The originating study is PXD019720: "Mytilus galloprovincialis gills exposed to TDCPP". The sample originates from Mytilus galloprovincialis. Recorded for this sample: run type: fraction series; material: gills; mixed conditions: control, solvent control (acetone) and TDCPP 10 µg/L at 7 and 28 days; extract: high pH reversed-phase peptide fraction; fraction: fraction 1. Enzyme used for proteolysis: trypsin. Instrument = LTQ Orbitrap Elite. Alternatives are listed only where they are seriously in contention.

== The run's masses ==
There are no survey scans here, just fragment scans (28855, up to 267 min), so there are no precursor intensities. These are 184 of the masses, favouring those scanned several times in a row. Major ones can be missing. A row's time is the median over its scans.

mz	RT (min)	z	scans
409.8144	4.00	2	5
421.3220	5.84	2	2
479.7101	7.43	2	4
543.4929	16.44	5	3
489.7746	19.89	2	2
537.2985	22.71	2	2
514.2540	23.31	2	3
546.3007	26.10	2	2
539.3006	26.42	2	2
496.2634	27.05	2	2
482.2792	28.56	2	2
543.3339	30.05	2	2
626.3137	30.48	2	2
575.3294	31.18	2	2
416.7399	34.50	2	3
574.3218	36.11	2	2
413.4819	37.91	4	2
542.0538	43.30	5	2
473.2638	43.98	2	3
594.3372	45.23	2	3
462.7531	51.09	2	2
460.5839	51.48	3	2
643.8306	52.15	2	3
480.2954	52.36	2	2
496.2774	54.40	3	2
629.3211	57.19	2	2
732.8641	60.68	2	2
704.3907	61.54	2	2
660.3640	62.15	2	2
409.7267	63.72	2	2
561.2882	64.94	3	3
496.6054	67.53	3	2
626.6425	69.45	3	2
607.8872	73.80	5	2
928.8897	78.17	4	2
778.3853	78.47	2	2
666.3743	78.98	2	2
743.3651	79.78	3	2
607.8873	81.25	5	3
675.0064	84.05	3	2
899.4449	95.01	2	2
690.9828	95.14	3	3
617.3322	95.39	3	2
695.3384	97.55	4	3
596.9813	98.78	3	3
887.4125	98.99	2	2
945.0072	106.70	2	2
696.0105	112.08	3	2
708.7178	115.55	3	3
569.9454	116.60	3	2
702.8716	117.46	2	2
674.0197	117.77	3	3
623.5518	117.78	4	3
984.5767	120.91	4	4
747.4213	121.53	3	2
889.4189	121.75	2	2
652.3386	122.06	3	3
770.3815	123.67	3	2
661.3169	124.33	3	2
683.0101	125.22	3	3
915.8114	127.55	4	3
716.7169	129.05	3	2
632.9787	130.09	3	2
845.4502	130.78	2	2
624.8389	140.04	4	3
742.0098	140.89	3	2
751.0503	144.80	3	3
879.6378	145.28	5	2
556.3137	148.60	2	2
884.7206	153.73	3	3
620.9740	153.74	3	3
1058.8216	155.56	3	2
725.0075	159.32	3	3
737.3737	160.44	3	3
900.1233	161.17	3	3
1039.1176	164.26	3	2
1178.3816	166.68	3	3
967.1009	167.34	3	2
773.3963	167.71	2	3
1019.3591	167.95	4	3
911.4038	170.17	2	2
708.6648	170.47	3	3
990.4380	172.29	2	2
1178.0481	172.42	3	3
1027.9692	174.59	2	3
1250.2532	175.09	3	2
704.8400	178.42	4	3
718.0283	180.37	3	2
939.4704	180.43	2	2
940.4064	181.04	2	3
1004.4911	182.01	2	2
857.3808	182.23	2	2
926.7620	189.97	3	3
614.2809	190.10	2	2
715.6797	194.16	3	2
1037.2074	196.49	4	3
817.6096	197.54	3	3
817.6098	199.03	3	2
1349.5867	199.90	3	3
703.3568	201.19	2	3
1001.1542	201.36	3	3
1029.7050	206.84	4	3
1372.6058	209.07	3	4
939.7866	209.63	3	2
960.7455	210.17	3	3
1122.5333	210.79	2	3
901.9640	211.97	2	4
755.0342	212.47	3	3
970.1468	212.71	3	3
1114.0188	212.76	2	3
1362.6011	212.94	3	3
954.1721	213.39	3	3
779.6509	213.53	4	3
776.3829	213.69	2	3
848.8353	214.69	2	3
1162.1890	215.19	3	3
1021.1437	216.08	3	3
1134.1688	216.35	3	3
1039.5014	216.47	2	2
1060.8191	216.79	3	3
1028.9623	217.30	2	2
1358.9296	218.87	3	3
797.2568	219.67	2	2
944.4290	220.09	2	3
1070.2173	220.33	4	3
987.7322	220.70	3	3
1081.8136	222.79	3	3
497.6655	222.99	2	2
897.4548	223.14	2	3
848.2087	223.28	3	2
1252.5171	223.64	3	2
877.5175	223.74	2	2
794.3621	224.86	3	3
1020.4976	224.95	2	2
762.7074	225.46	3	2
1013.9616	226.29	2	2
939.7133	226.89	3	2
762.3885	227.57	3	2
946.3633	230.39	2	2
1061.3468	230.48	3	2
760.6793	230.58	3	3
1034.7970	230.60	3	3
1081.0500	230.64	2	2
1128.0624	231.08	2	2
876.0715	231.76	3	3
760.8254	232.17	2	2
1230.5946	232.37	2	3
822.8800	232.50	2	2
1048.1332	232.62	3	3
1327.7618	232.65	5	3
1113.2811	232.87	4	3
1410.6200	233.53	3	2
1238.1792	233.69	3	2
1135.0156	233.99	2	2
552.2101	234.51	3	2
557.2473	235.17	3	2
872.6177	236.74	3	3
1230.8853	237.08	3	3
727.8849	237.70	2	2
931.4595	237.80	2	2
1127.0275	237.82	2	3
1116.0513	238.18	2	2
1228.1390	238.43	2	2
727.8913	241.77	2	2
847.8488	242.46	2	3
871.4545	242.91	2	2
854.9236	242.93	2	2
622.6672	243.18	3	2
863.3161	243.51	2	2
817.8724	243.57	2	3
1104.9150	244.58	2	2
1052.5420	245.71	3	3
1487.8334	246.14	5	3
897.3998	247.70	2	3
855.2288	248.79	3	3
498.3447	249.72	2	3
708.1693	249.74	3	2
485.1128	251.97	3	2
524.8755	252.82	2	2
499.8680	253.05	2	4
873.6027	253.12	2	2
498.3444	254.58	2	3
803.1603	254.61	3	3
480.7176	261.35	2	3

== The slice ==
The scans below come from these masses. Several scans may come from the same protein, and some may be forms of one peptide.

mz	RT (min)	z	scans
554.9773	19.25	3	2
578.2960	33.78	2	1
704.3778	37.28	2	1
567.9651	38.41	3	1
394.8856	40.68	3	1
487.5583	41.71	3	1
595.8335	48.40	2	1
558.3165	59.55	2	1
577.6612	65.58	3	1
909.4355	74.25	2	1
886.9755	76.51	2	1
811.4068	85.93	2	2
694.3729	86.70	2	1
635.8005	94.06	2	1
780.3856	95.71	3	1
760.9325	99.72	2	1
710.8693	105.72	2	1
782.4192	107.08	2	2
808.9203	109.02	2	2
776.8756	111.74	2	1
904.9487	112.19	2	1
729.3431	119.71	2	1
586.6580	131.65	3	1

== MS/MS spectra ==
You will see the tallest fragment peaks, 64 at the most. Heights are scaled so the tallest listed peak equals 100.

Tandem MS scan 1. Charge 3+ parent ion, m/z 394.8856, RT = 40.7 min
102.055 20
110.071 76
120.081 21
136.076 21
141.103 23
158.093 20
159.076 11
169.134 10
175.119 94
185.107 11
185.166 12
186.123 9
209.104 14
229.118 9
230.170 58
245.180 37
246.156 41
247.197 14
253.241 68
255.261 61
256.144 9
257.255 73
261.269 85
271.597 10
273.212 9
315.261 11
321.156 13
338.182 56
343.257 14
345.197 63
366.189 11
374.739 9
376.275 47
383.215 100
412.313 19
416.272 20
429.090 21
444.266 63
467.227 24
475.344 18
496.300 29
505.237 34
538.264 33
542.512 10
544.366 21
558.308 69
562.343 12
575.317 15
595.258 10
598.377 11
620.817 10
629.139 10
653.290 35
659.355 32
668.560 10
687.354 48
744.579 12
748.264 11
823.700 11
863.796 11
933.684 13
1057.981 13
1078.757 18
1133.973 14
Annotation:
| m/z | ion |
|---|---|
| 102.055 | immonium E |
| 110.071 | immonium H |
| 158.093 | y1-NH3+ |
| 175.119 | y1+ |
| 230.170 | intact tag |
| 246.156 | y2+ |
| 345.197 | b1+ |
| 366.189 | y3-NH3+ |
| 383.215 | y3+ |
| 416.272 | a2+ |
| 444.266 | b2+ |
| 496.300 | y4+ |
| 558.308 | b3+ |
| 659.355 | a4+ |
| 687.354 | b4+ |
Matches:
* [+229.1629]-DVNEIHAR - confident, 98%
Source protein: Biogenesis of lysosome-related organelles complex 1 subunit 5 (MGAL_10B016628, A0A8B6HB61)

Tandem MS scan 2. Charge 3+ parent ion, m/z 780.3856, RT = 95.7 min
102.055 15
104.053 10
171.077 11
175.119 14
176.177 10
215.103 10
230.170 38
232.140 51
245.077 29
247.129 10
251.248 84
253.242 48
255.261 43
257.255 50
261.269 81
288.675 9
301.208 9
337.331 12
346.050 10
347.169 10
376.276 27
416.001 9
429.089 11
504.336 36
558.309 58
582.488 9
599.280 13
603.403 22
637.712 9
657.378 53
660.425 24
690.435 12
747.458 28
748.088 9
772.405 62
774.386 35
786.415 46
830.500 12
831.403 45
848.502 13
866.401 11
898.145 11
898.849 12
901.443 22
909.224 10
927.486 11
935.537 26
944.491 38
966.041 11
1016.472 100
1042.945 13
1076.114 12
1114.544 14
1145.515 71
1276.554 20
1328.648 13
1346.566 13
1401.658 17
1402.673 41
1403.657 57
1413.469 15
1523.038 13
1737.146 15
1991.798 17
Annotation:
| m/z | ion |
|---|---|
| 102.055 | immonium E |
| 104.053 | immonium M |
| 230.170 | intact tag |
| 301.208 | b1+ |
| 376.276 | y1+ |
| 504.336 | y2+ |
| 558.309 | b4+ |
| 603.403 | y3+ |
| 657.378 | b5+ |
| 690.435 | y4+ |
| 747.458 | y5+ |
| 772.405 | b6+ |
| 774.386 | prec-H2O+++ |
| 830.500 | y6-H2O+ |
| 848.502 | y6+ |
| 901.443 | b7+ |
| 935.537 | y7+ |
| 1016.472 | b8+ |
| 1145.515 | b9+ |
| 1276.554 | b10+ |
Matches:
* [+229.1629]-AAGEVDEDEMQSTGSVQK[+229.1629] - confident, 99%
Source protein: Coatomer subunit beta (MGAL_10B014351, A0A8B6F1F4)

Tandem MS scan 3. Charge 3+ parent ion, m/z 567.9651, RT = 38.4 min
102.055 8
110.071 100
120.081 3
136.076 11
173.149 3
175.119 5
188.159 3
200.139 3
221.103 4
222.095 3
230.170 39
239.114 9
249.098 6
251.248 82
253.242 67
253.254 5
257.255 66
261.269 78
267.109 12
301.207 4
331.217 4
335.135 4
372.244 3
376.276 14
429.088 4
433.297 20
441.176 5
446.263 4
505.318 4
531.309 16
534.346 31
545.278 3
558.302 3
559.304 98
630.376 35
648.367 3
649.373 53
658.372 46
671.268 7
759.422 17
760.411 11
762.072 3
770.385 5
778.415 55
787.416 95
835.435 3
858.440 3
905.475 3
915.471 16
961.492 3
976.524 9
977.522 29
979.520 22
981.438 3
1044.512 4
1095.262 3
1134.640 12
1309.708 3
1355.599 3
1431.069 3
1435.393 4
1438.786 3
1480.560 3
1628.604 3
Annotation:
| m/z | ion |
|---|---|
| 102.055 | immonium E |
| 110.071 | immonium H |
| 230.170 | intact tag |
| 239.114 | EH-CO internal |
| 249.098 | EH-H2O internal |
| 267.109 | EH internal |
| 331.217 | b1+ |
| 376.276 | y1+ |
| 433.297 | y2+ |
| 531.309 | a3+ |
| 534.346 | y3+ |
| 559.304 | b3+ |
| 630.376 | a4+ |
| 649.373 | y4+ |
| 658.372 | b4+ |
| 759.422 | a5+ |
| 760.411 | y5-H2O+ |
| 770.385 | b5-NH3+ |
| 778.415 | y5+ |
| 787.416 | b5+ |
| 915.471 | y6+ |
| 1044.512 | y7+ |
Matches:
* [+229.1629]-TNNVEHEDTGK[+229.1629] - confident, 99%
Source protein: Coatomer subunit beta (MGAL_10B014351, A0A8B6F1F4)

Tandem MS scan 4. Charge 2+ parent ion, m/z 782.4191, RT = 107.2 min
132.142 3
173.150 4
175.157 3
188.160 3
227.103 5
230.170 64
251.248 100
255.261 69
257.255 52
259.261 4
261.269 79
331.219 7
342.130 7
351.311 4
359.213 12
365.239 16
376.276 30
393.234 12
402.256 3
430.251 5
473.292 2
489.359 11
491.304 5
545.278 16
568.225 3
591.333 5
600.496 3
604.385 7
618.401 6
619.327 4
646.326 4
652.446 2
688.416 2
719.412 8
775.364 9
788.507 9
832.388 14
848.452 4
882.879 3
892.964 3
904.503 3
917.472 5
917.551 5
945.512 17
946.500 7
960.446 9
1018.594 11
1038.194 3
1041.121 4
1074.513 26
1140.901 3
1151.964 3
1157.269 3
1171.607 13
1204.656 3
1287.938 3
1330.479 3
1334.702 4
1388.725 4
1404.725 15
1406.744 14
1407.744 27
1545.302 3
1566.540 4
Annotation:
| m/z | ion |
|---|---|
| 230.170 | intact tag |
| 365.239 | a1+ |
| 376.276 | y1+ |
| 393.234 | b1+ |
| 473.292 | y2-H2O+ |
| 491.304 | y2+ |
| 591.333 | a3+ |
| 604.385 | y3+ |
| 619.327 | b3+ |
| 719.412 | y4+ |
| 848.452 | y5+ |
| 945.512 | y6+ |
| 960.446 | b6+ |
| 1171.607 | y8+ |
Matches:
* [+229.1629]-YPEPEDIDK[+229.1629] - confident, 99%
Source protein: Malic enzyme (MGAL_10B065400, A0A8B6E034)

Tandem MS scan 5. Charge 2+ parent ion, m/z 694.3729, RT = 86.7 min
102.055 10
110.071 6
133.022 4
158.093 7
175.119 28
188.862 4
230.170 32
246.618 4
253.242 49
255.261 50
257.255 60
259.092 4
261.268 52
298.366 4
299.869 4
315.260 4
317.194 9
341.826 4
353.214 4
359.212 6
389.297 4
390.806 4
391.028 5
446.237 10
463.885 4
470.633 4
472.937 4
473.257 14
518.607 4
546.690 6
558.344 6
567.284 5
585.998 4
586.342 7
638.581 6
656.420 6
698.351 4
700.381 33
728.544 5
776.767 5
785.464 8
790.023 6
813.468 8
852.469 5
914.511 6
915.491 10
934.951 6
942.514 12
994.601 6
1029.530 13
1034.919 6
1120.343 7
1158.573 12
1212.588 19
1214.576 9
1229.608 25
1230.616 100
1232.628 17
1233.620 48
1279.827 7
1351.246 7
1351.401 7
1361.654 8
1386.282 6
Annotation:
| m/z | ion |
|---|---|
| 102.055 | immonium E |
| 158.093 | y1-NH3+ |
| 175.119 | y1+ |
| 230.170 | intact tag |
| 317.194 | y3+ |
| 359.212 | b1+ |
| 446.237 | y4+ |
| 473.257 | b2+ |
| 558.344 | a3+ |
| 586.342 | b3+ |
| 700.381 | b4+ |
| 813.468 | b5+ |
| 914.511 | a6+ |
| 915.491 | y8+ |
| 942.514 | b6+ |
| 1029.530 | y9+ |
Matches:
* [+229.1629]-ENINIEEAAR - confident, 99%
Source protein: Ras-related protein Rab (MGAL_10B052880, A0A8B6FIM7)

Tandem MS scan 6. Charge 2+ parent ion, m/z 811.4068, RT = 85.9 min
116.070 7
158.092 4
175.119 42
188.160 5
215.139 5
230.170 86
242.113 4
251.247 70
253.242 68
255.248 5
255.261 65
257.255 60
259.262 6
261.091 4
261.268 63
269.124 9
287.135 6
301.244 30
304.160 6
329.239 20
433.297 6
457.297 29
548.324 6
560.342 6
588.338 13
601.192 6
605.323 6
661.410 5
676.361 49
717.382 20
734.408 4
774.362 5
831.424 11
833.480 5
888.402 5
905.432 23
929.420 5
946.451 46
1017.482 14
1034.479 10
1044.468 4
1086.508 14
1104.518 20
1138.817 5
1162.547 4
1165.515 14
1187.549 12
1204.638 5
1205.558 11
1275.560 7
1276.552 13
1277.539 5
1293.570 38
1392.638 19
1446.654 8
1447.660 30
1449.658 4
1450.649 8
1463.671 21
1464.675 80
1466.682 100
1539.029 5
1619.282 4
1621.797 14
Annotation:
| m/z | ion |
|---|---|
| 158.092 | y1-NH3+ |
| 175.119 | y1+ |
| 230.170 | intact tag |
| 287.135 | y2-NH3+ |
| 301.244 | a1+ |
| 304.160 | y2+ |
| 329.239 | b1+ |
| 457.297 | b2+ |
| 560.342 | a3+ |
| 588.338 | b3+ |
| 605.323 | y5+ |
| 676.361 | y6+ |
| 717.382 | b4+ |
| 774.362 | y7-NH3+ |
| 831.424 | b5+ |
| 888.402 | y8-NH3+ |
| 905.432 | y8+ |
| 929.420 | b6-NH3+ |
| 946.451 | b6+ |
| 1017.482 | b7+ |
| 1034.479 | y9+ |
| 1086.508 | b8-H2O+ |
| 1104.518 | b8+ |
| 1165.515 | y10+ |
| 1187.549 | b9-H2O+ |
| 1205.558 | b9+ |
| 1275.560 | y11-H2O+ |
| 1276.552 | y11-NH3+ |
| 1293.570 | y11+ |
| 1621.797 | prec+ |
Matches:
* [+229.1629]-VQMENDASTIER - confident, 99%
Source protein: LTD domain-containing protein (MGAL_10B025541, A0A8B6BUK4)

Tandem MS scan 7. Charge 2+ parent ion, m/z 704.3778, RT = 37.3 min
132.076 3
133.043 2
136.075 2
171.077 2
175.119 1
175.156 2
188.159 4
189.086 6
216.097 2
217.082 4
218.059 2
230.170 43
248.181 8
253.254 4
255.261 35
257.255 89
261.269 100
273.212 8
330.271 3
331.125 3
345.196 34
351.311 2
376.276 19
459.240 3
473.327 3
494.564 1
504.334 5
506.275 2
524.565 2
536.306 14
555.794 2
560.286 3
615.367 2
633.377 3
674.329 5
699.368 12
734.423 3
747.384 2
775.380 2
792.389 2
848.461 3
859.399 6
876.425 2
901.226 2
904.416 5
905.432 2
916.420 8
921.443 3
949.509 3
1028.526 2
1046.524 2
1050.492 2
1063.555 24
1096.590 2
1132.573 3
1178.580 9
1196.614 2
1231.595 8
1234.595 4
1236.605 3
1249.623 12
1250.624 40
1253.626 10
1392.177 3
Annotation:
| m/z | ion |
|---|---|
| 230.170 | intact tag |
| 345.196 | b1+ |
| 376.276 | y1+ |
| 459.240 | b2+ |
| 504.334 | y2+ |
| 560.286 | b3+ |
| 615.367 | y3-H2O+ |
| 633.377 | y3+ |
| 674.329 | b4+ |
| 734.423 | y4+ |
| 747.384 | a5+ |
| 775.380 | b5+ |
| 848.461 | y5+ |
| 876.425 | a6+ |
| 904.416 | b6+ |
| 949.509 | y6+ |
| 1046.524 | y7-NH3+ |
| 1063.555 | y7+ |
Matches:
* [+229.1629]-N[+0.9840]NTNTEQK[+229.1629] - confident, 99%
Source protein: Beta/gamma crystallin 'Greek key' domain-containing protein (MGAL_10B016810, A0A8B6BM26)

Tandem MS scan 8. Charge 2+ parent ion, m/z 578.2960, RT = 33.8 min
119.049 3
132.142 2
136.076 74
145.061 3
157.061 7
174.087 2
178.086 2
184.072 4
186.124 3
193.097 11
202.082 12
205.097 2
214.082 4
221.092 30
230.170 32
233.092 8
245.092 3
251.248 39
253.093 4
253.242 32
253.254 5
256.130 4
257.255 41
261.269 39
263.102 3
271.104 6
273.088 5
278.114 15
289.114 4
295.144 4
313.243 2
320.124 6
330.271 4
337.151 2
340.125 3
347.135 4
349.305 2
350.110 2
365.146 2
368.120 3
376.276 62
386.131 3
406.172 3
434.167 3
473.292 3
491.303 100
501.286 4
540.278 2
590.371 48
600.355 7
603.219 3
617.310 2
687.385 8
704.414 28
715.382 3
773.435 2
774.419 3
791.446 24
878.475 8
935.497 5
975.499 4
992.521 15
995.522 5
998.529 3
Annotation:
| m/z | ion |
|---|---|
| 136.076 | immonium Y |
| 145.061 | GS internal |
| 174.087 | SN-CO internal |
| 184.072 | SN-H2O internal |
| 193.097 | a2+ |
| 202.082 | SN internal |
| 221.092 | b2+ |
| 230.170 | intact tag |
| 271.104 | SSN-H2O internal |
| 278.114 | b3+ |
| 289.114 | SSN internal |
| 337.151 | a4+ |
| 347.135 | b4-H2O+ |
| 365.146 | b4+ |
| 376.276 | y1+ |
| 434.167 | b5-H2O+ |
| 473.292 | y2-H2O+ |
| 491.303 | y2+ |
| 590.371 | y3+ |
| 687.385 | y4-NH3+ |
| 704.414 | y4+ |
| 773.435 | y5-H2O+ |
| 774.419 | y5-NH3+ |
| 791.446 | y5+ |
| 878.475 | y6+ |
| 935.497 | y7+ |
| 975.499 | y8-NH3+ |
| 992.521 | y8+ |
Matches:
* YGGSSNVDK[+229.1629] - confident, 99%
Source protein: Protein disulfide-isomerase (MGAL_10B041861, A0A8B6G1S8)

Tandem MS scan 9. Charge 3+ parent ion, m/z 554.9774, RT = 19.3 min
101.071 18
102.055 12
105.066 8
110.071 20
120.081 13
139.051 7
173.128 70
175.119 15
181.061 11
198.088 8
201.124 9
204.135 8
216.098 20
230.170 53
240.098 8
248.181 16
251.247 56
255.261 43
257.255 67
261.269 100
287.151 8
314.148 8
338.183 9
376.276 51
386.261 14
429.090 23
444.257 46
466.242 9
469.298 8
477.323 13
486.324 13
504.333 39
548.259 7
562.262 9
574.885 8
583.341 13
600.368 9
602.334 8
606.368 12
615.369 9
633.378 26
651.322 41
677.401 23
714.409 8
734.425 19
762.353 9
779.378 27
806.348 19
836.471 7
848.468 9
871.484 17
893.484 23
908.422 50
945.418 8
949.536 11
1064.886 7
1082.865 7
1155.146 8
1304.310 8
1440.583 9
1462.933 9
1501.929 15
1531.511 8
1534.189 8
Compared with scan 7, this peptide measures about 255.17 Da heavier. Recurring here: that scan's y1+, y2+, y3+, y4+ and y5+. Shifted by that mass: scan 7's b1+ to 600.368 (b3+ here), b2+ to 714.409 (b4+ here).
Annotation:
| m/z | ion |
|---|---|
| 101.071 | a1+ |
| 102.055 | immonium E |
| 230.170 | intact tag |
| 376.276 | y1+ |
| 469.298 | b2-NH3+ |
| 486.324 | b2+ |
| 504.333 | y2+ |
| 583.341 | b3-NH3+ |
| 600.368 | b3+ |
| 615.369 | y3-H2O+ |
| 633.378 | y3+ |
| 714.409 | b4+ |
| 734.425 | y4+ |
| 848.468 | y5+ |
Matches:
* QK[+229.1629]NNTNTEQK[+229.1629] - confident, 99%
Source protein: Beta/gamma crystallin 'Greek key' domain-containing protein (MGAL_10B016810, A0A8B6BM26)

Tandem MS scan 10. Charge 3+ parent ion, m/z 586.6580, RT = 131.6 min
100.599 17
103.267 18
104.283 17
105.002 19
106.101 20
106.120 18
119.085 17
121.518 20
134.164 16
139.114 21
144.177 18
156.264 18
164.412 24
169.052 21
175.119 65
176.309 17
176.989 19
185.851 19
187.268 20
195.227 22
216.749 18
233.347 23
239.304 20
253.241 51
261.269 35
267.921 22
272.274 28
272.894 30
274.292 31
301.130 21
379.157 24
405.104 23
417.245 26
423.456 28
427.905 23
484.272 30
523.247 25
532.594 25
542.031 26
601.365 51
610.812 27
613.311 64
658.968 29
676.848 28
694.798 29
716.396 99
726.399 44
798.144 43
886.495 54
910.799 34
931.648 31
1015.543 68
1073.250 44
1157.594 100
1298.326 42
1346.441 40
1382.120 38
Annotation:
| m/z | ion |
|---|---|
| 175.119 | y1+ |
| 417.245 | y3+ |
| 484.272 | b2-NH3+ |
| 601.365 | y5+ |
| 613.311 | b3-NH3+ |
| 716.396 | y6+ |
| 726.399 | b4-NH3+ |
| 886.495 | y8+ |
| 1015.543 | y9+ |
| 1157.594 | b8+ |
Matches:
* [+229.1629]-RDELEGLDLAIER - fairly confident, 85%
* anything else - doubtful, 15%
Source protein: Centriolin (MGAL_10B019106, A0A8B6DEI8)

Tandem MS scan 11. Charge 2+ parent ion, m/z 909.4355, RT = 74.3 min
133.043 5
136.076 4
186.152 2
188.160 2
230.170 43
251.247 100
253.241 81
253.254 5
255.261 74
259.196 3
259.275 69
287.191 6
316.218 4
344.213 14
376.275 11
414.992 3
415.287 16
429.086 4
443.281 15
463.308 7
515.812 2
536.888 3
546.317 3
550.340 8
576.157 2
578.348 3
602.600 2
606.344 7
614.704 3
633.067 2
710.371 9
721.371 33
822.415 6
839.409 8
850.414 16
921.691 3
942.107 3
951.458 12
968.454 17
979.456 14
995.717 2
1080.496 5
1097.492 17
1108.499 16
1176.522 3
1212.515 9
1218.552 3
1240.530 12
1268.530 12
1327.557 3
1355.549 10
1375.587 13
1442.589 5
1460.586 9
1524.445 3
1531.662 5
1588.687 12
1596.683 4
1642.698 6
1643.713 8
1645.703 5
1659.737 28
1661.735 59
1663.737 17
Annotation:
| m/z | ion |
|---|---|
| 133.043 | immonium C(cam) |
| 136.076 | immonium Y |
| 230.170 | intact tag |
| 259.196 | a1+ |
| 287.191 | b1+ |
| 316.218 | a2+ |
| 344.213 | b2+ |
| 376.275 | y1+ |
| 415.287 | a3+ |
| 443.281 | b3+ |
| 463.308 | y2+ |
| 550.340 | y3+ |
| 578.348 | a4+ |
| 606.344 | b4+ |
| 710.371 | y4+ |
| 721.371 | b5+ |
| 822.415 | a6+ |
| 839.409 | y5+ |
| 850.414 | b6+ |
| 951.458 | a7+ |
| 968.454 | y6+ |
| 979.456 | b7+ |
| 1097.492 | y7+ |
| 1108.499 | b8+ |
| 1212.515 | y8+ |
| 1240.530 | a9+ |
| 1268.530 | b9+ |
| 1375.587 | y9+ |
| 1442.589 | b11+ |
Matches:
* [+229.1629]-GGVYDEEEC[+57.0215]SSK[+229.1629] - confident, 99%
Source protein: Cathepsin L (MGAL_10B048562, A0A8B6ERX1)

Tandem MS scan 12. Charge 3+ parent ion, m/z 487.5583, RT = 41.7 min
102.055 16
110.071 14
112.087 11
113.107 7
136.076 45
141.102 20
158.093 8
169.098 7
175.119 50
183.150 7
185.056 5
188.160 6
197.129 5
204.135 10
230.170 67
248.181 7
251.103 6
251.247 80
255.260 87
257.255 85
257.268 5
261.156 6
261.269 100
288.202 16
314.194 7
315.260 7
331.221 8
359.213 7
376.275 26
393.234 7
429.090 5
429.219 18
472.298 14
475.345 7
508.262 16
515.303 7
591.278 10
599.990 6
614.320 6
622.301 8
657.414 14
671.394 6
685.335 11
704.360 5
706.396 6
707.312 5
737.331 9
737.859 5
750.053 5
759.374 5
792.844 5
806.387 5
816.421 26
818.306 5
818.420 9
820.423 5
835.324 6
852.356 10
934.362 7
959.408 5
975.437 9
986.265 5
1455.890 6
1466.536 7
Annotation:
| m/z | ion |
|---|---|
| 112.087 | immonium R-NH3 |
| 136.076 | immonium Y |
| 158.093 | y1-NH3+ |
| 175.119 | y1+ |
| 230.170 | intact tag |
| 314.194 | y2-NH3+ |
| 331.221 | y2+ |
| 393.234 | b1+ |
| 429.219 | y3-NH3+ |
| 508.262 | b2+ |
| 622.301 | b3+ |
| 707.312 | y5-NH3+ |
| 737.331 | b4+ |
| 835.324 | b5-NH3+ |
| 852.356 | b5+ |
Matches:
* [+229.1629]-YDNDDYDRR - fairly confident, 95%
Source protein: Neuronal cell adhesion molecule (MGAL_10B040741, A0A8B6CBW5)

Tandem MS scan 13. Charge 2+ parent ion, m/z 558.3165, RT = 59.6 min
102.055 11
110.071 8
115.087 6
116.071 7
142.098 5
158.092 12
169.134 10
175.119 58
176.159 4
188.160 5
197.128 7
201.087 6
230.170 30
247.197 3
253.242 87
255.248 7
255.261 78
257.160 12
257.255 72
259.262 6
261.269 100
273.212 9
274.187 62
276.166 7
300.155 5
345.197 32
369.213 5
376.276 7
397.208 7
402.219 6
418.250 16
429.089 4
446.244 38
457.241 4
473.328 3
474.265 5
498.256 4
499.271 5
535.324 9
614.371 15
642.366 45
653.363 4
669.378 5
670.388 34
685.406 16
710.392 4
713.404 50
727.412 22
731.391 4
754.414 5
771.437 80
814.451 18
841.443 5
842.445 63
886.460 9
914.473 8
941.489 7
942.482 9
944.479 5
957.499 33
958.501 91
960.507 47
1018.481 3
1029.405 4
Annotation:
| m/z | ion |
|---|---|
| 102.055 | immonium E |
| 158.092 | y1-NH3+ |
| 175.119 | y1+ |
| 230.170 | intact tag |
| 257.160 | y2-NH3+ |
| 274.187 | y2+ |
| 300.155 | VAE internal |
| 345.197 | b1+ |
| 369.213 | TPVA internal |
| 397.208 | PVAE internal |
| 418.250 | a2+ |
| 446.244 | b2+ |
| 457.241 | y4-NH3+ |
| 474.265 | y4+ |
| 614.371 | a4+ |
| 642.366 | b4+ |
| 653.363 | y6-NH3+ |
| 670.388 | y6+ |
| 685.406 | a5+ |
| 713.404 | b5+ |
| 754.414 | y7-NH3+ |
| 771.437 | y7+ |
| 814.451 | a6+ |
| 842.445 | b6+ |
Matches:
* [+229.1629]-DTPVAEVR - confident, 99%
Source protein: Tubulin polymerization-promoting protein family member 3 (MGAL_10B089921, A0A8B6H364)

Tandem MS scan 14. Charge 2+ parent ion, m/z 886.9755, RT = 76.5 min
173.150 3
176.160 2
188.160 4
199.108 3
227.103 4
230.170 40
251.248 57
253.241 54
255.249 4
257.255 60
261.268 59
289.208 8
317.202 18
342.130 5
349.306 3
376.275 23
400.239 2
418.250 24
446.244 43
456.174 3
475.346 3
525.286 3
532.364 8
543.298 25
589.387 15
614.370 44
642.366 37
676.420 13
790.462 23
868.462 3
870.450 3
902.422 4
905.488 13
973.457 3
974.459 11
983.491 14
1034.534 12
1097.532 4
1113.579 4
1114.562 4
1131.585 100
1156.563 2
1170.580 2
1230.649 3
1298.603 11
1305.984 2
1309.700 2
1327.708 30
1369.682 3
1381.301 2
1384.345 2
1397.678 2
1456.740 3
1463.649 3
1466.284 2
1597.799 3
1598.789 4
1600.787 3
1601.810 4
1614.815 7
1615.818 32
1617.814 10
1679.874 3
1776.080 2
Annotation:
| m/z | ion |
|---|---|
| 199.108 | EP-CO internal |
| 227.103 | EP internal |
| 230.170 | intact tag |
| 289.208 | a1+ |
| 317.202 | b1+ |
| 342.130 | PED internal |
| 376.275 | y1+ |
| 418.250 | a2+ |
| 446.244 | b2+ |
| 456.174 | PEDN internal |
| 475.346 | y2+ |
| 525.286 | b3-H2O+ |
| 532.364 | y3+ |
| 543.298 | b3+ |
| 589.387 | y4+ |
| 614.370 | a4+ |
| 642.366 | b4+ |
| 676.420 | y5+ |
| 790.462 | y6+ |
| 868.462 | b6+ |
| 905.488 | y7+ |
| 983.491 | b7+ |
| 1034.534 | y8+ |
| 1097.532 | b8+ |
| 1113.579 | y9-H2O+ |
| 1114.562 | y9-NH3+ |
| 1131.585 | y9+ |
| 1230.649 | y10+ |
| 1298.603 | b11+ |
| 1309.700 | y11-H2O+ |
| 1327.708 | y11+ |
| 1369.682 | a12+ |
| 1397.678 | b12+ |
| 1456.740 | y12+ |
Matches:
* [+229.1629]-SEPVPEDNSGGVK[+229.1629] - confident, 99%
Source protein: Protein disulfide-isomerase (MGAL_10B041861, A0A8B6G1S8)

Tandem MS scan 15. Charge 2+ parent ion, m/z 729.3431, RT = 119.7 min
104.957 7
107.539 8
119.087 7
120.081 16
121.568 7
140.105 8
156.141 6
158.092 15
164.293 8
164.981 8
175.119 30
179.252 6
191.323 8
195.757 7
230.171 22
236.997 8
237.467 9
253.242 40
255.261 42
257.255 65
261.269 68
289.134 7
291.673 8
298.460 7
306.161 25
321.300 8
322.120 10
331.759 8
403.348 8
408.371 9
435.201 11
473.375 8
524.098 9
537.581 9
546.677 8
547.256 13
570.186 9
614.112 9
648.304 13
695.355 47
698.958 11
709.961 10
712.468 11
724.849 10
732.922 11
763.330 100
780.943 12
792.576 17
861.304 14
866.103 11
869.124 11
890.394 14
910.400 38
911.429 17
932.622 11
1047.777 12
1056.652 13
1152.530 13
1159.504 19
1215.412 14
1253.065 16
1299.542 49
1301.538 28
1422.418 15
Annotation:
| m/z | ion |
|---|---|
| 120.081 | immonium F |
| 158.092 | y1-NH3+ |
| 175.119 | y1+ |
| 230.171 | intact tag |
| 289.134 | y2-NH3+ |
| 306.161 | y2+ |
| 435.201 | y3+ |
| 547.256 | b3+ |
| 648.304 | b4+ |
| 695.355 | y5+ |
| 763.330 | b5+ |
| 910.400 | b6+ |
| 911.429 | y7+ |
| 1152.530 | b8+ |
Matches:
* [+229.1629]-SDDTDFIEMR - confident, 99%
Source protein: Uncharacterized protein (MGAL_10B069891, A0A8B6E7E0)

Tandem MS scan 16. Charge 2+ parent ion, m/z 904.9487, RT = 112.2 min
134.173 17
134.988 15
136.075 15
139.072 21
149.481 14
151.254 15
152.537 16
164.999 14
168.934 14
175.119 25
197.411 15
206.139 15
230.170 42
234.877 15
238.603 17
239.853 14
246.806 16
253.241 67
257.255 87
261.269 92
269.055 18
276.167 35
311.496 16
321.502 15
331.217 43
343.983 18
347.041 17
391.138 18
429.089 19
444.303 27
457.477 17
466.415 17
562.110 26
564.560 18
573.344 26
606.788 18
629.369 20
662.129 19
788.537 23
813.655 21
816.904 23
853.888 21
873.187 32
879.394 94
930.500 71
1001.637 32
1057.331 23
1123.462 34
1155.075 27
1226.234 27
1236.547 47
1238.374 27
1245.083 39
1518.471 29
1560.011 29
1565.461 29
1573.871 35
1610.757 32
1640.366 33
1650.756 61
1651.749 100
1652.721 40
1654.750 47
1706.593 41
Annotation:
| m/z | ion |
|---|---|
| 175.119 | y1+ |
| 230.170 | intact tag |
| 276.167 | y2+ |
| 331.217 | b1+ |
| 444.303 | b2+ |
| 573.344 | b3+ |
| 879.394 | y7+ |
| 930.500 | b6+ |
| 1123.462 | y9+ |
| 1236.547 | y10+ |
Matches:
* [+229.1629]-TLEIEDMQTNETR - confident, 99%
Source protein: protein-tyrosine-phosphatase (MGAL_10B000197, A0A8B6BWG4)

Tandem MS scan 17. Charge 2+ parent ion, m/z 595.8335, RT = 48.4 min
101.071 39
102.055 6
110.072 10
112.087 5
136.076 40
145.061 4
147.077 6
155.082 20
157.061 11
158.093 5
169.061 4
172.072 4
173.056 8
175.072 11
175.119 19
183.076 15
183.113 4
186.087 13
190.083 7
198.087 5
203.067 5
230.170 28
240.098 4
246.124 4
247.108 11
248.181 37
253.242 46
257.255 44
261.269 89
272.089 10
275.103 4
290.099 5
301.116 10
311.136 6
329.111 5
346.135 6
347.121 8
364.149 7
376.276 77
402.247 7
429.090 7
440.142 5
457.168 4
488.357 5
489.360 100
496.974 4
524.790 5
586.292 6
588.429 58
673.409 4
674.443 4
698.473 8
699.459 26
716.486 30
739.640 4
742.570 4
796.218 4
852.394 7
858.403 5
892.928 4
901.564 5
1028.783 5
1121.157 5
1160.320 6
Annotation:
| m/z | ion |
|---|---|
| 101.071 | immonium Q |
| 147.077 | a2+ |
| 157.061 | b2-H2O+ |
| 175.072 | b2+ |
| 230.170 | intact tag |
| 272.089 | b3-H2O+ |
| 290.099 | b3+ |
| 301.116 | DGQ internal |
| 329.111 | b4-H2O+ |
| 347.121 | b4+ |
| 376.276 | y1+ |
| 457.168 | b5-H2O+ |
| 489.360 | y2+ |
| 588.429 | y3+ |
| 698.473 | y4-H2O+ |
| 699.459 | y4-NH3+ |
| 716.486 | y4+ |
| 901.564 | y6+ |
Matches:
* SSDGQQVLK[+229.1629] - confident, 99%
Source protein: Uncharacterized protein (MGAL_10B068436, A0A8B6HIH3)

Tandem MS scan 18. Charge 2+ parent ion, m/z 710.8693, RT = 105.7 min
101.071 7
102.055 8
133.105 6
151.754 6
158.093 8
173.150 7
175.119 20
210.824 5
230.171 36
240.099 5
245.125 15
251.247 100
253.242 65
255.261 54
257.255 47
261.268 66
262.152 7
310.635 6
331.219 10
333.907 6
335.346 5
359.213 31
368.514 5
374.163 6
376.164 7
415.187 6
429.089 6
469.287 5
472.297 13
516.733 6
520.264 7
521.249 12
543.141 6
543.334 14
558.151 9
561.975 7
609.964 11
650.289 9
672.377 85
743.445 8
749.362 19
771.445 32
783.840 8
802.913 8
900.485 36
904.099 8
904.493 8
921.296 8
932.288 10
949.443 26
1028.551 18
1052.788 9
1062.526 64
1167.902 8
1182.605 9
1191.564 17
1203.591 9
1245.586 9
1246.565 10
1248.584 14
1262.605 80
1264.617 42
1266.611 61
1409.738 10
Annotation:
| m/z | ion |
|---|---|
| 101.071 | immonium Q |
| 102.055 | immonium E |
| 158.093 | y1-NH3+ |
| 175.119 | y1+ |
| 230.171 | intact tag |
| 245.125 | y2-NH3+ |
| 262.152 | y2+ |
| 331.219 | a1+ |
| 359.213 | b1+ |
| 376.164 | y3-NH3+ |
| 472.297 | b2+ |
| 521.249 | y4+ |
| 543.334 | b3+ |
| 650.289 | y5+ |
| 672.377 | b4+ |
| 749.362 | y6+ |
| 771.445 | b5+ |
| 900.485 | b6+ |
| 949.443 | y8+ |
| 1028.551 | b7+ |
| 1062.526 | y9+ |
Matches:
* [+229.1629]-ELAEVEQMSR - confident, 99%
Source protein: Calponin-homology (CH) domain-containing protein (MGAL_10B049291, A0A8B6DES3)

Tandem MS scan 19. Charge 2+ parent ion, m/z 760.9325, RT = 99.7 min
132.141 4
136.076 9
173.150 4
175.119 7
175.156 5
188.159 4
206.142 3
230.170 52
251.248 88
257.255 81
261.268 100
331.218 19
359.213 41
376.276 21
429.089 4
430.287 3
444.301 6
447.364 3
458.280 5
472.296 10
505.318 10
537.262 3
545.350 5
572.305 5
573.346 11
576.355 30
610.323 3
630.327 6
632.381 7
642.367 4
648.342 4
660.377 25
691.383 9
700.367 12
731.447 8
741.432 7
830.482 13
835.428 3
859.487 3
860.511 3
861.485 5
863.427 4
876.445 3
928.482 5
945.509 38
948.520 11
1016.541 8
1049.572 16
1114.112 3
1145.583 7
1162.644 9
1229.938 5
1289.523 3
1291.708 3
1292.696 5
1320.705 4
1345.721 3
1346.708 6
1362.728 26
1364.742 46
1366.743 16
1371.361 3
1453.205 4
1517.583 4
Annotation:
| m/z | ion |
|---|---|
| 230.170 | intact tag |
| 331.218 | a1+ |
| 359.213 | b1+ |
| 376.276 | y1+ |
| 444.301 | a2+ |
| 472.296 | b2+ |
| 505.318 | y2+ |
| 545.350 | a3+ |
| 573.346 | b3+ |
| 576.355 | y3+ |
| 632.381 | a4+ |
| 642.367 | b4-H2O+ |
| 660.377 | b4+ |
| 691.383 | y4+ |
| 741.432 | b5-H2O+ |
| 830.482 | b6+ |
| 861.485 | y6+ |
| 945.509 | b7+ |
| 948.520 | y7+ |
| 1016.541 | b8+ |
| 1049.572 | y8+ |
| 1145.583 | b9+ |
| 1162.644 | y9+ |
Matches:
* [+229.1629]-ELTSVADAEK[+229.1629] - confident, 99%
Source protein: Protein disulfide-isomerase (MGAL_10B041861, A0A8B6G1S8)

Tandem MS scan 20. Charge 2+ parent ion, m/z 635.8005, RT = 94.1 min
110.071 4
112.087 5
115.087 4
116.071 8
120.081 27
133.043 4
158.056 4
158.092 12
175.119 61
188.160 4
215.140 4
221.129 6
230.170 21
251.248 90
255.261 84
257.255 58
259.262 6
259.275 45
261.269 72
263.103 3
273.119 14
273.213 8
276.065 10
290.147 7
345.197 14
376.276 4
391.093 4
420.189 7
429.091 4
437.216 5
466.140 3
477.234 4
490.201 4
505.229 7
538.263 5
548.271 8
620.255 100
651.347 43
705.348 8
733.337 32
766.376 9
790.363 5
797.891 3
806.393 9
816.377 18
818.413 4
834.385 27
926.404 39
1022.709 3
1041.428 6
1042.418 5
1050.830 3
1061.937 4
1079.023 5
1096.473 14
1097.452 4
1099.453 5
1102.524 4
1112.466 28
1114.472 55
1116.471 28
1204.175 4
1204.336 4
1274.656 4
Annotation:
| m/z | ion |
|---|---|
| 112.087 | immonium R-NH3 |
| 120.081 | immonium F |
| 133.043 | immonium C(cam) |
| 158.092 | y1-NH3+ |
| 175.119 | y1+ |
| 215.140 | LT internal |
| 230.170 | intact tag |
| 263.103 | FD internal |
| 273.119 | y2-NH3+ |
| 276.065 | C[+57.0215]D internal |
| 290.147 | y2+ |
| 345.197 | b1+ |
| 420.189 | y3-NH3+ |
| 437.216 | y3+ |
| 477.234 | a2+ |
| 505.229 | b2+ |
| 538.263 | y4+ |
| 620.255 | b3+ |
| 651.347 | y5+ |
| 705.348 | a4+ |
| 733.337 | b4+ |
| 766.376 | y6+ |
| 806.393 | a5+ |
| 816.377 | b5-H2O+ |
| 834.385 | b5+ |
| 926.404 | y7+ |
| 1096.473 | b7+ |
Matches:
* [+229.1629]-DC[+57.0215]DLTFDR - confident, 99%
Source protein: Uncharacterized protein (MGAL_10B021685, A0A8B6E213)

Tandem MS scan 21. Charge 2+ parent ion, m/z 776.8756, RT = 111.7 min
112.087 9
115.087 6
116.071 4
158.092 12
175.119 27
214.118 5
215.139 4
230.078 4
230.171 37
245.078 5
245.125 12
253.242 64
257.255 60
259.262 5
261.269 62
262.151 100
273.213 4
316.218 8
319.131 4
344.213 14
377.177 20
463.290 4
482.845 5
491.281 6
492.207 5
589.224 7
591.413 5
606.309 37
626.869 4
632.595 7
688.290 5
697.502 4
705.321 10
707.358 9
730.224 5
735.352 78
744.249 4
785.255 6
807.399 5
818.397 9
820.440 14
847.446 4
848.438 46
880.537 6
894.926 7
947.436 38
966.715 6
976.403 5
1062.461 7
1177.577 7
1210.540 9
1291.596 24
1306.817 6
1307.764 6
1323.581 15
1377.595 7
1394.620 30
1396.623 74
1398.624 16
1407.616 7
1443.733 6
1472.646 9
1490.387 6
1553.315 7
Annotation:
| m/z | ion |
|---|---|
| 112.087 | immonium R-NH3 |
| 158.092 | y1-NH3+ |
| 175.119 | y1+ |
| 214.118 | VN internal |
| 230.078 | ND internal |
| 230.171 | intact tag |
| 245.078 | DE internal |
| 245.125 | y2-NH3+ |
| 262.151 | y2+ |
| 316.218 | a1+ |
| 344.213 | b1+ |
| 377.177 | y3+ |
| 463.290 | a2+ |
| 491.281 | b2+ |
| 492.207 | y4+ |
| 589.224 | y5-NH3+ |
| 606.309 | b3+ |
| 688.290 | y6-NH3+ |
| 705.321 | y6+ |
| 707.358 | a4+ |
| 735.352 | b4+ |
| 818.397 | y7+ |
| 820.440 | a5+ |
| 848.438 | b5+ |
| 947.436 | y8+ |
| 1062.461 | y9+ |
| 1291.596 | b9+ |
Matches:
* [+229.1629]-NFDEIVNDDSR - confident, 99%
Source protein: Protein disulfide-isomerase (MGAL_10B041861, A0A8B6G1S8)

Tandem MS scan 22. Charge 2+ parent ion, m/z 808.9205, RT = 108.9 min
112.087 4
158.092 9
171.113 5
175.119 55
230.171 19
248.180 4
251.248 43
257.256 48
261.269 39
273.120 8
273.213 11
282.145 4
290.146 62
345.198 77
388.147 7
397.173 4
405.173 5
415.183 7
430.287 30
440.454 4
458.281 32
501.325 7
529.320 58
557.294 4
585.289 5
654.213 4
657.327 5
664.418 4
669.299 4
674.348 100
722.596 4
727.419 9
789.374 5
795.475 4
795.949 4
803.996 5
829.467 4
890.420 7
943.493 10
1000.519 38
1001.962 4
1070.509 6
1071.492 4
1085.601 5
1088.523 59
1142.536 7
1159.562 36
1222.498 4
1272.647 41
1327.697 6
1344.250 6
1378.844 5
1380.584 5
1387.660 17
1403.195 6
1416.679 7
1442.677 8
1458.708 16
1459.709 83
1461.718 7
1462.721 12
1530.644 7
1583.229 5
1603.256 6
Annotation:
| m/z | ion |
|---|---|
| 112.087 | immonium R-NH3 |
| 158.092 | y1-NH3+ |
| 171.113 | GI internal |
| 175.119 | y1+ |
| 230.171 | intact tag |
| 273.120 | y2-NH3+ |
| 290.146 | y2+ |
| 345.198 | b1+ |
| 388.147 | y3-NH3+ |
| 405.173 | y3+ |
| 415.183 | PTTD internal |
| 430.287 | a2+ |
| 458.281 | b2+ |
| 501.325 | a3+ |
| 529.320 | b3+ |
| 585.289 | PTTDGI internal |
| 657.327 | y6-NH3+ |
| 674.348 | y6+ |
| 727.419 | b5+ |
| 789.374 | y7+ |
| 890.420 | y8+ |
| 943.493 | b7+ |
| 1000.519 | b8+ |
| 1070.509 | y10-H2O+ |
| 1071.492 | y10-NH3+ |
| 1088.523 | y10+ |
| 1142.536 | y11-NH3+ |
| 1159.562 | y11+ |
| 1272.647 | y12+ |
| 1327.697 | b11+ |
Matches:
* [+229.1629]-DIAPTTDGIVDDR - confident, 99%
Source protein: Uncharacterized protein (MGAL_10B068436, A0A8B6HIH3)

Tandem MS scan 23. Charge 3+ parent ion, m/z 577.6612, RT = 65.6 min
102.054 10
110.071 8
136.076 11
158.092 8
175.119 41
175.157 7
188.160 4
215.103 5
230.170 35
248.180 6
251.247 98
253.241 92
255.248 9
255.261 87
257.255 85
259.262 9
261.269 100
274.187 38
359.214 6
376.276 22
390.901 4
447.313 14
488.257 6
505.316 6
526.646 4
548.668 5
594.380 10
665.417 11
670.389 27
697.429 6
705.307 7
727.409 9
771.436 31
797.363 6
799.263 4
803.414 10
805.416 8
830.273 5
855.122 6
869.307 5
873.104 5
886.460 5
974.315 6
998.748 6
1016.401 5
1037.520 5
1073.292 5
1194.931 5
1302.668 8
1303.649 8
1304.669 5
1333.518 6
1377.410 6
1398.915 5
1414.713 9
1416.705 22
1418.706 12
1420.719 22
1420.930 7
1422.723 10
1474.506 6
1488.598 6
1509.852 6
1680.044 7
Relative to scan 13, the neutral mass is about 615.34 Da heavier. Recurring here: that scan's y1+, y2+, y6+ and y7+.
Annotation:
| m/z | ion |
|---|---|
| 102.054 | immonium E |
| 158.092 | y1-NH3+ |
| 175.119 | y1+ |
| 230.170 | intact tag |
| 274.187 | y2+ |
| 359.214 | b1+ |
| 488.257 | b2+ |
| 670.389 | y6+ |
| 771.436 | y7+ |
| 886.460 | y8+ |
Matches:
* [+229.1629]-EEK[+229.1629]DTPVAEVR - confident, 99%
Source protein: Tubulin polymerization-promoting protein family member 3 (MGAL_10B089921, A0A8B6H364)

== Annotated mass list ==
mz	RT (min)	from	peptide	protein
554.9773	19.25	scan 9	QK[+229.1629]NNTNTEQK[+229.1629]	Beta/gamma crystallin 'Greek key' domain-containing protein (A0A8B6BM26)
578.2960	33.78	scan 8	YGGSSNVDK[+229.1629]	Protein disulfide-isomerase (A0A8B6G1S8)
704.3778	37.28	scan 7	[+229.1629]-N[+0.9840]NTNTEQK[+229.1629]	Beta/gamma crystallin 'Greek key' domain-containing protein (A0A8B6BM26)
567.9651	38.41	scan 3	[+229.1629]-TNNVEHEDTGK[+229.1629]	Coatomer subunit beta (A0A8B6F1F4)
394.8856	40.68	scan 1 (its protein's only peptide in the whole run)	[+229.1629]-DVNEIHAR	Biogenesis of lysosome-related organelles complex 1 subunit 5 (A0A8B6HB61) (rests on one peptide)
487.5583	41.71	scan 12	[+229.1629]-YDNDDYDRR	Neuronal cell adhesion molecule (A0A8B6CBW5)
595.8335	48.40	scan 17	SSDGQQVLK[+229.1629]	Uncharacterized protein (A0A8B6HIH3)
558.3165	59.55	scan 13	[+229.1629]-DTPVAEVR	Tubulin polymerization-promoting protein family member 3 (A0A8B6H364)
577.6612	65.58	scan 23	[+229.1629]-EEK[+229.1629]DTPVAEVR	Tubulin polymerization-promoting protein family member 3 (A0A8B6H364)
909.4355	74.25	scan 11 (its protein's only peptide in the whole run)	[+229.1629]-GGVYDEEEC[+57.0215]SSK[+229.1629]	Cathepsin L (A0A8B6ERX1) (rests on one peptide)
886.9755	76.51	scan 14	[+229.1629]-SEPVPEDNSGGVK[+229.1629]	Protein disulfide-isomerase (A0A8B6G1S8)
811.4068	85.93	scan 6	[+229.1629]-VQMENDASTIER	LTD domain-containing protein (A0A8B6BUK4)
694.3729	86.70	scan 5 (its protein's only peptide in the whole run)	[+229.1629]-ENINIEEAAR	Ras-related protein Rab (A0A8B6FIM7) (rests on one peptide)
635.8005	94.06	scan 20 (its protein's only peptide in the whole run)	[+229.1629]-DC[+57.0215]DLTFDR	Uncharacterized protein (A0A8B6E213) (rests on one peptide)
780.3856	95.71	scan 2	[+229.1629]-AAGEVDEDEMQSTGSVQK[+229.1629]	Coatomer subunit beta (A0A8B6F1F4)
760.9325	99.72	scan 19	[+229.1629]-ELTSVADAEK[+229.1629]	Protein disulfide-isomerase (A0A8B6G1S8)
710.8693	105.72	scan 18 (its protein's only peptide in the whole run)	[+229.1629]-ELAEVEQMSR	Calponin-homology (CH) domain-containing protein (A0A8B6DES3) (rests on one peptide)
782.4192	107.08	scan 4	[+229.1629]-YPEPEDIDK[+229.1629]	Malic enzyme (A0A8B6E034)
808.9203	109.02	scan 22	[+229.1629]-DIAPTTDGIVDDR	Uncharacterized protein (A0A8B6HIH3)
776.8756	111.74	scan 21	[+229.1629]-NFDEIVNDDSR	Protein disulfide-isomerase (A0A8B6G1S8)
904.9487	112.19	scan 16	[+229.1629]-TLEIEDMQTNETR	protein-tyrosine-phosphatase (A0A8B6BWG4)
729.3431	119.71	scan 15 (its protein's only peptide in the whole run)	[+229.1629]-SDDTDFIEMR	Uncharacterized protein (A0A8B6E7E0) (rests on one peptide)
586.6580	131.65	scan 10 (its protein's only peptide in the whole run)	[+229.1629]-RDELEGLDLAIER	Centriolin (A0A8B6DEI8) (rests on one peptide)

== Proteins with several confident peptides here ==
- Scans 2 and 3: 2 peptides of Coatomer subunit beta (MGAL_10B014351, A0A8B6F1F4). These scans cover residues 388-398 and 516-533 of its 977 residues.
- Scans 7 and 9: 2 peptides of Beta/gamma crystallin 'Greek key' domain-containing protein (MGAL_10B016810, A0A8B6BM26). These scans cover residues 226-235 of its 372 residues.
- Scans 8, 14, 19 and 21: 4 peptides of Protein disulfide-isomerase (MGAL_10B041861, A0A8B6G1S8). These scans cover residues 130-139, 213-221, 353-365 and 371-381 of its 492 residues.
- Scans 13 and 23: 2 peptides of Tubulin polymerization-promoting protein family member 3 (MGAL_10B089921, A0A8B6H364). These scans cover residues 100-110 of its 236 residues.
- Scans 17 and 22: 2 peptides of Uncharacterized protein (MGAL_10B068436, A0A8B6HIH3). These scans cover residues 224-232 and 2188-2200 of its 2667 residues.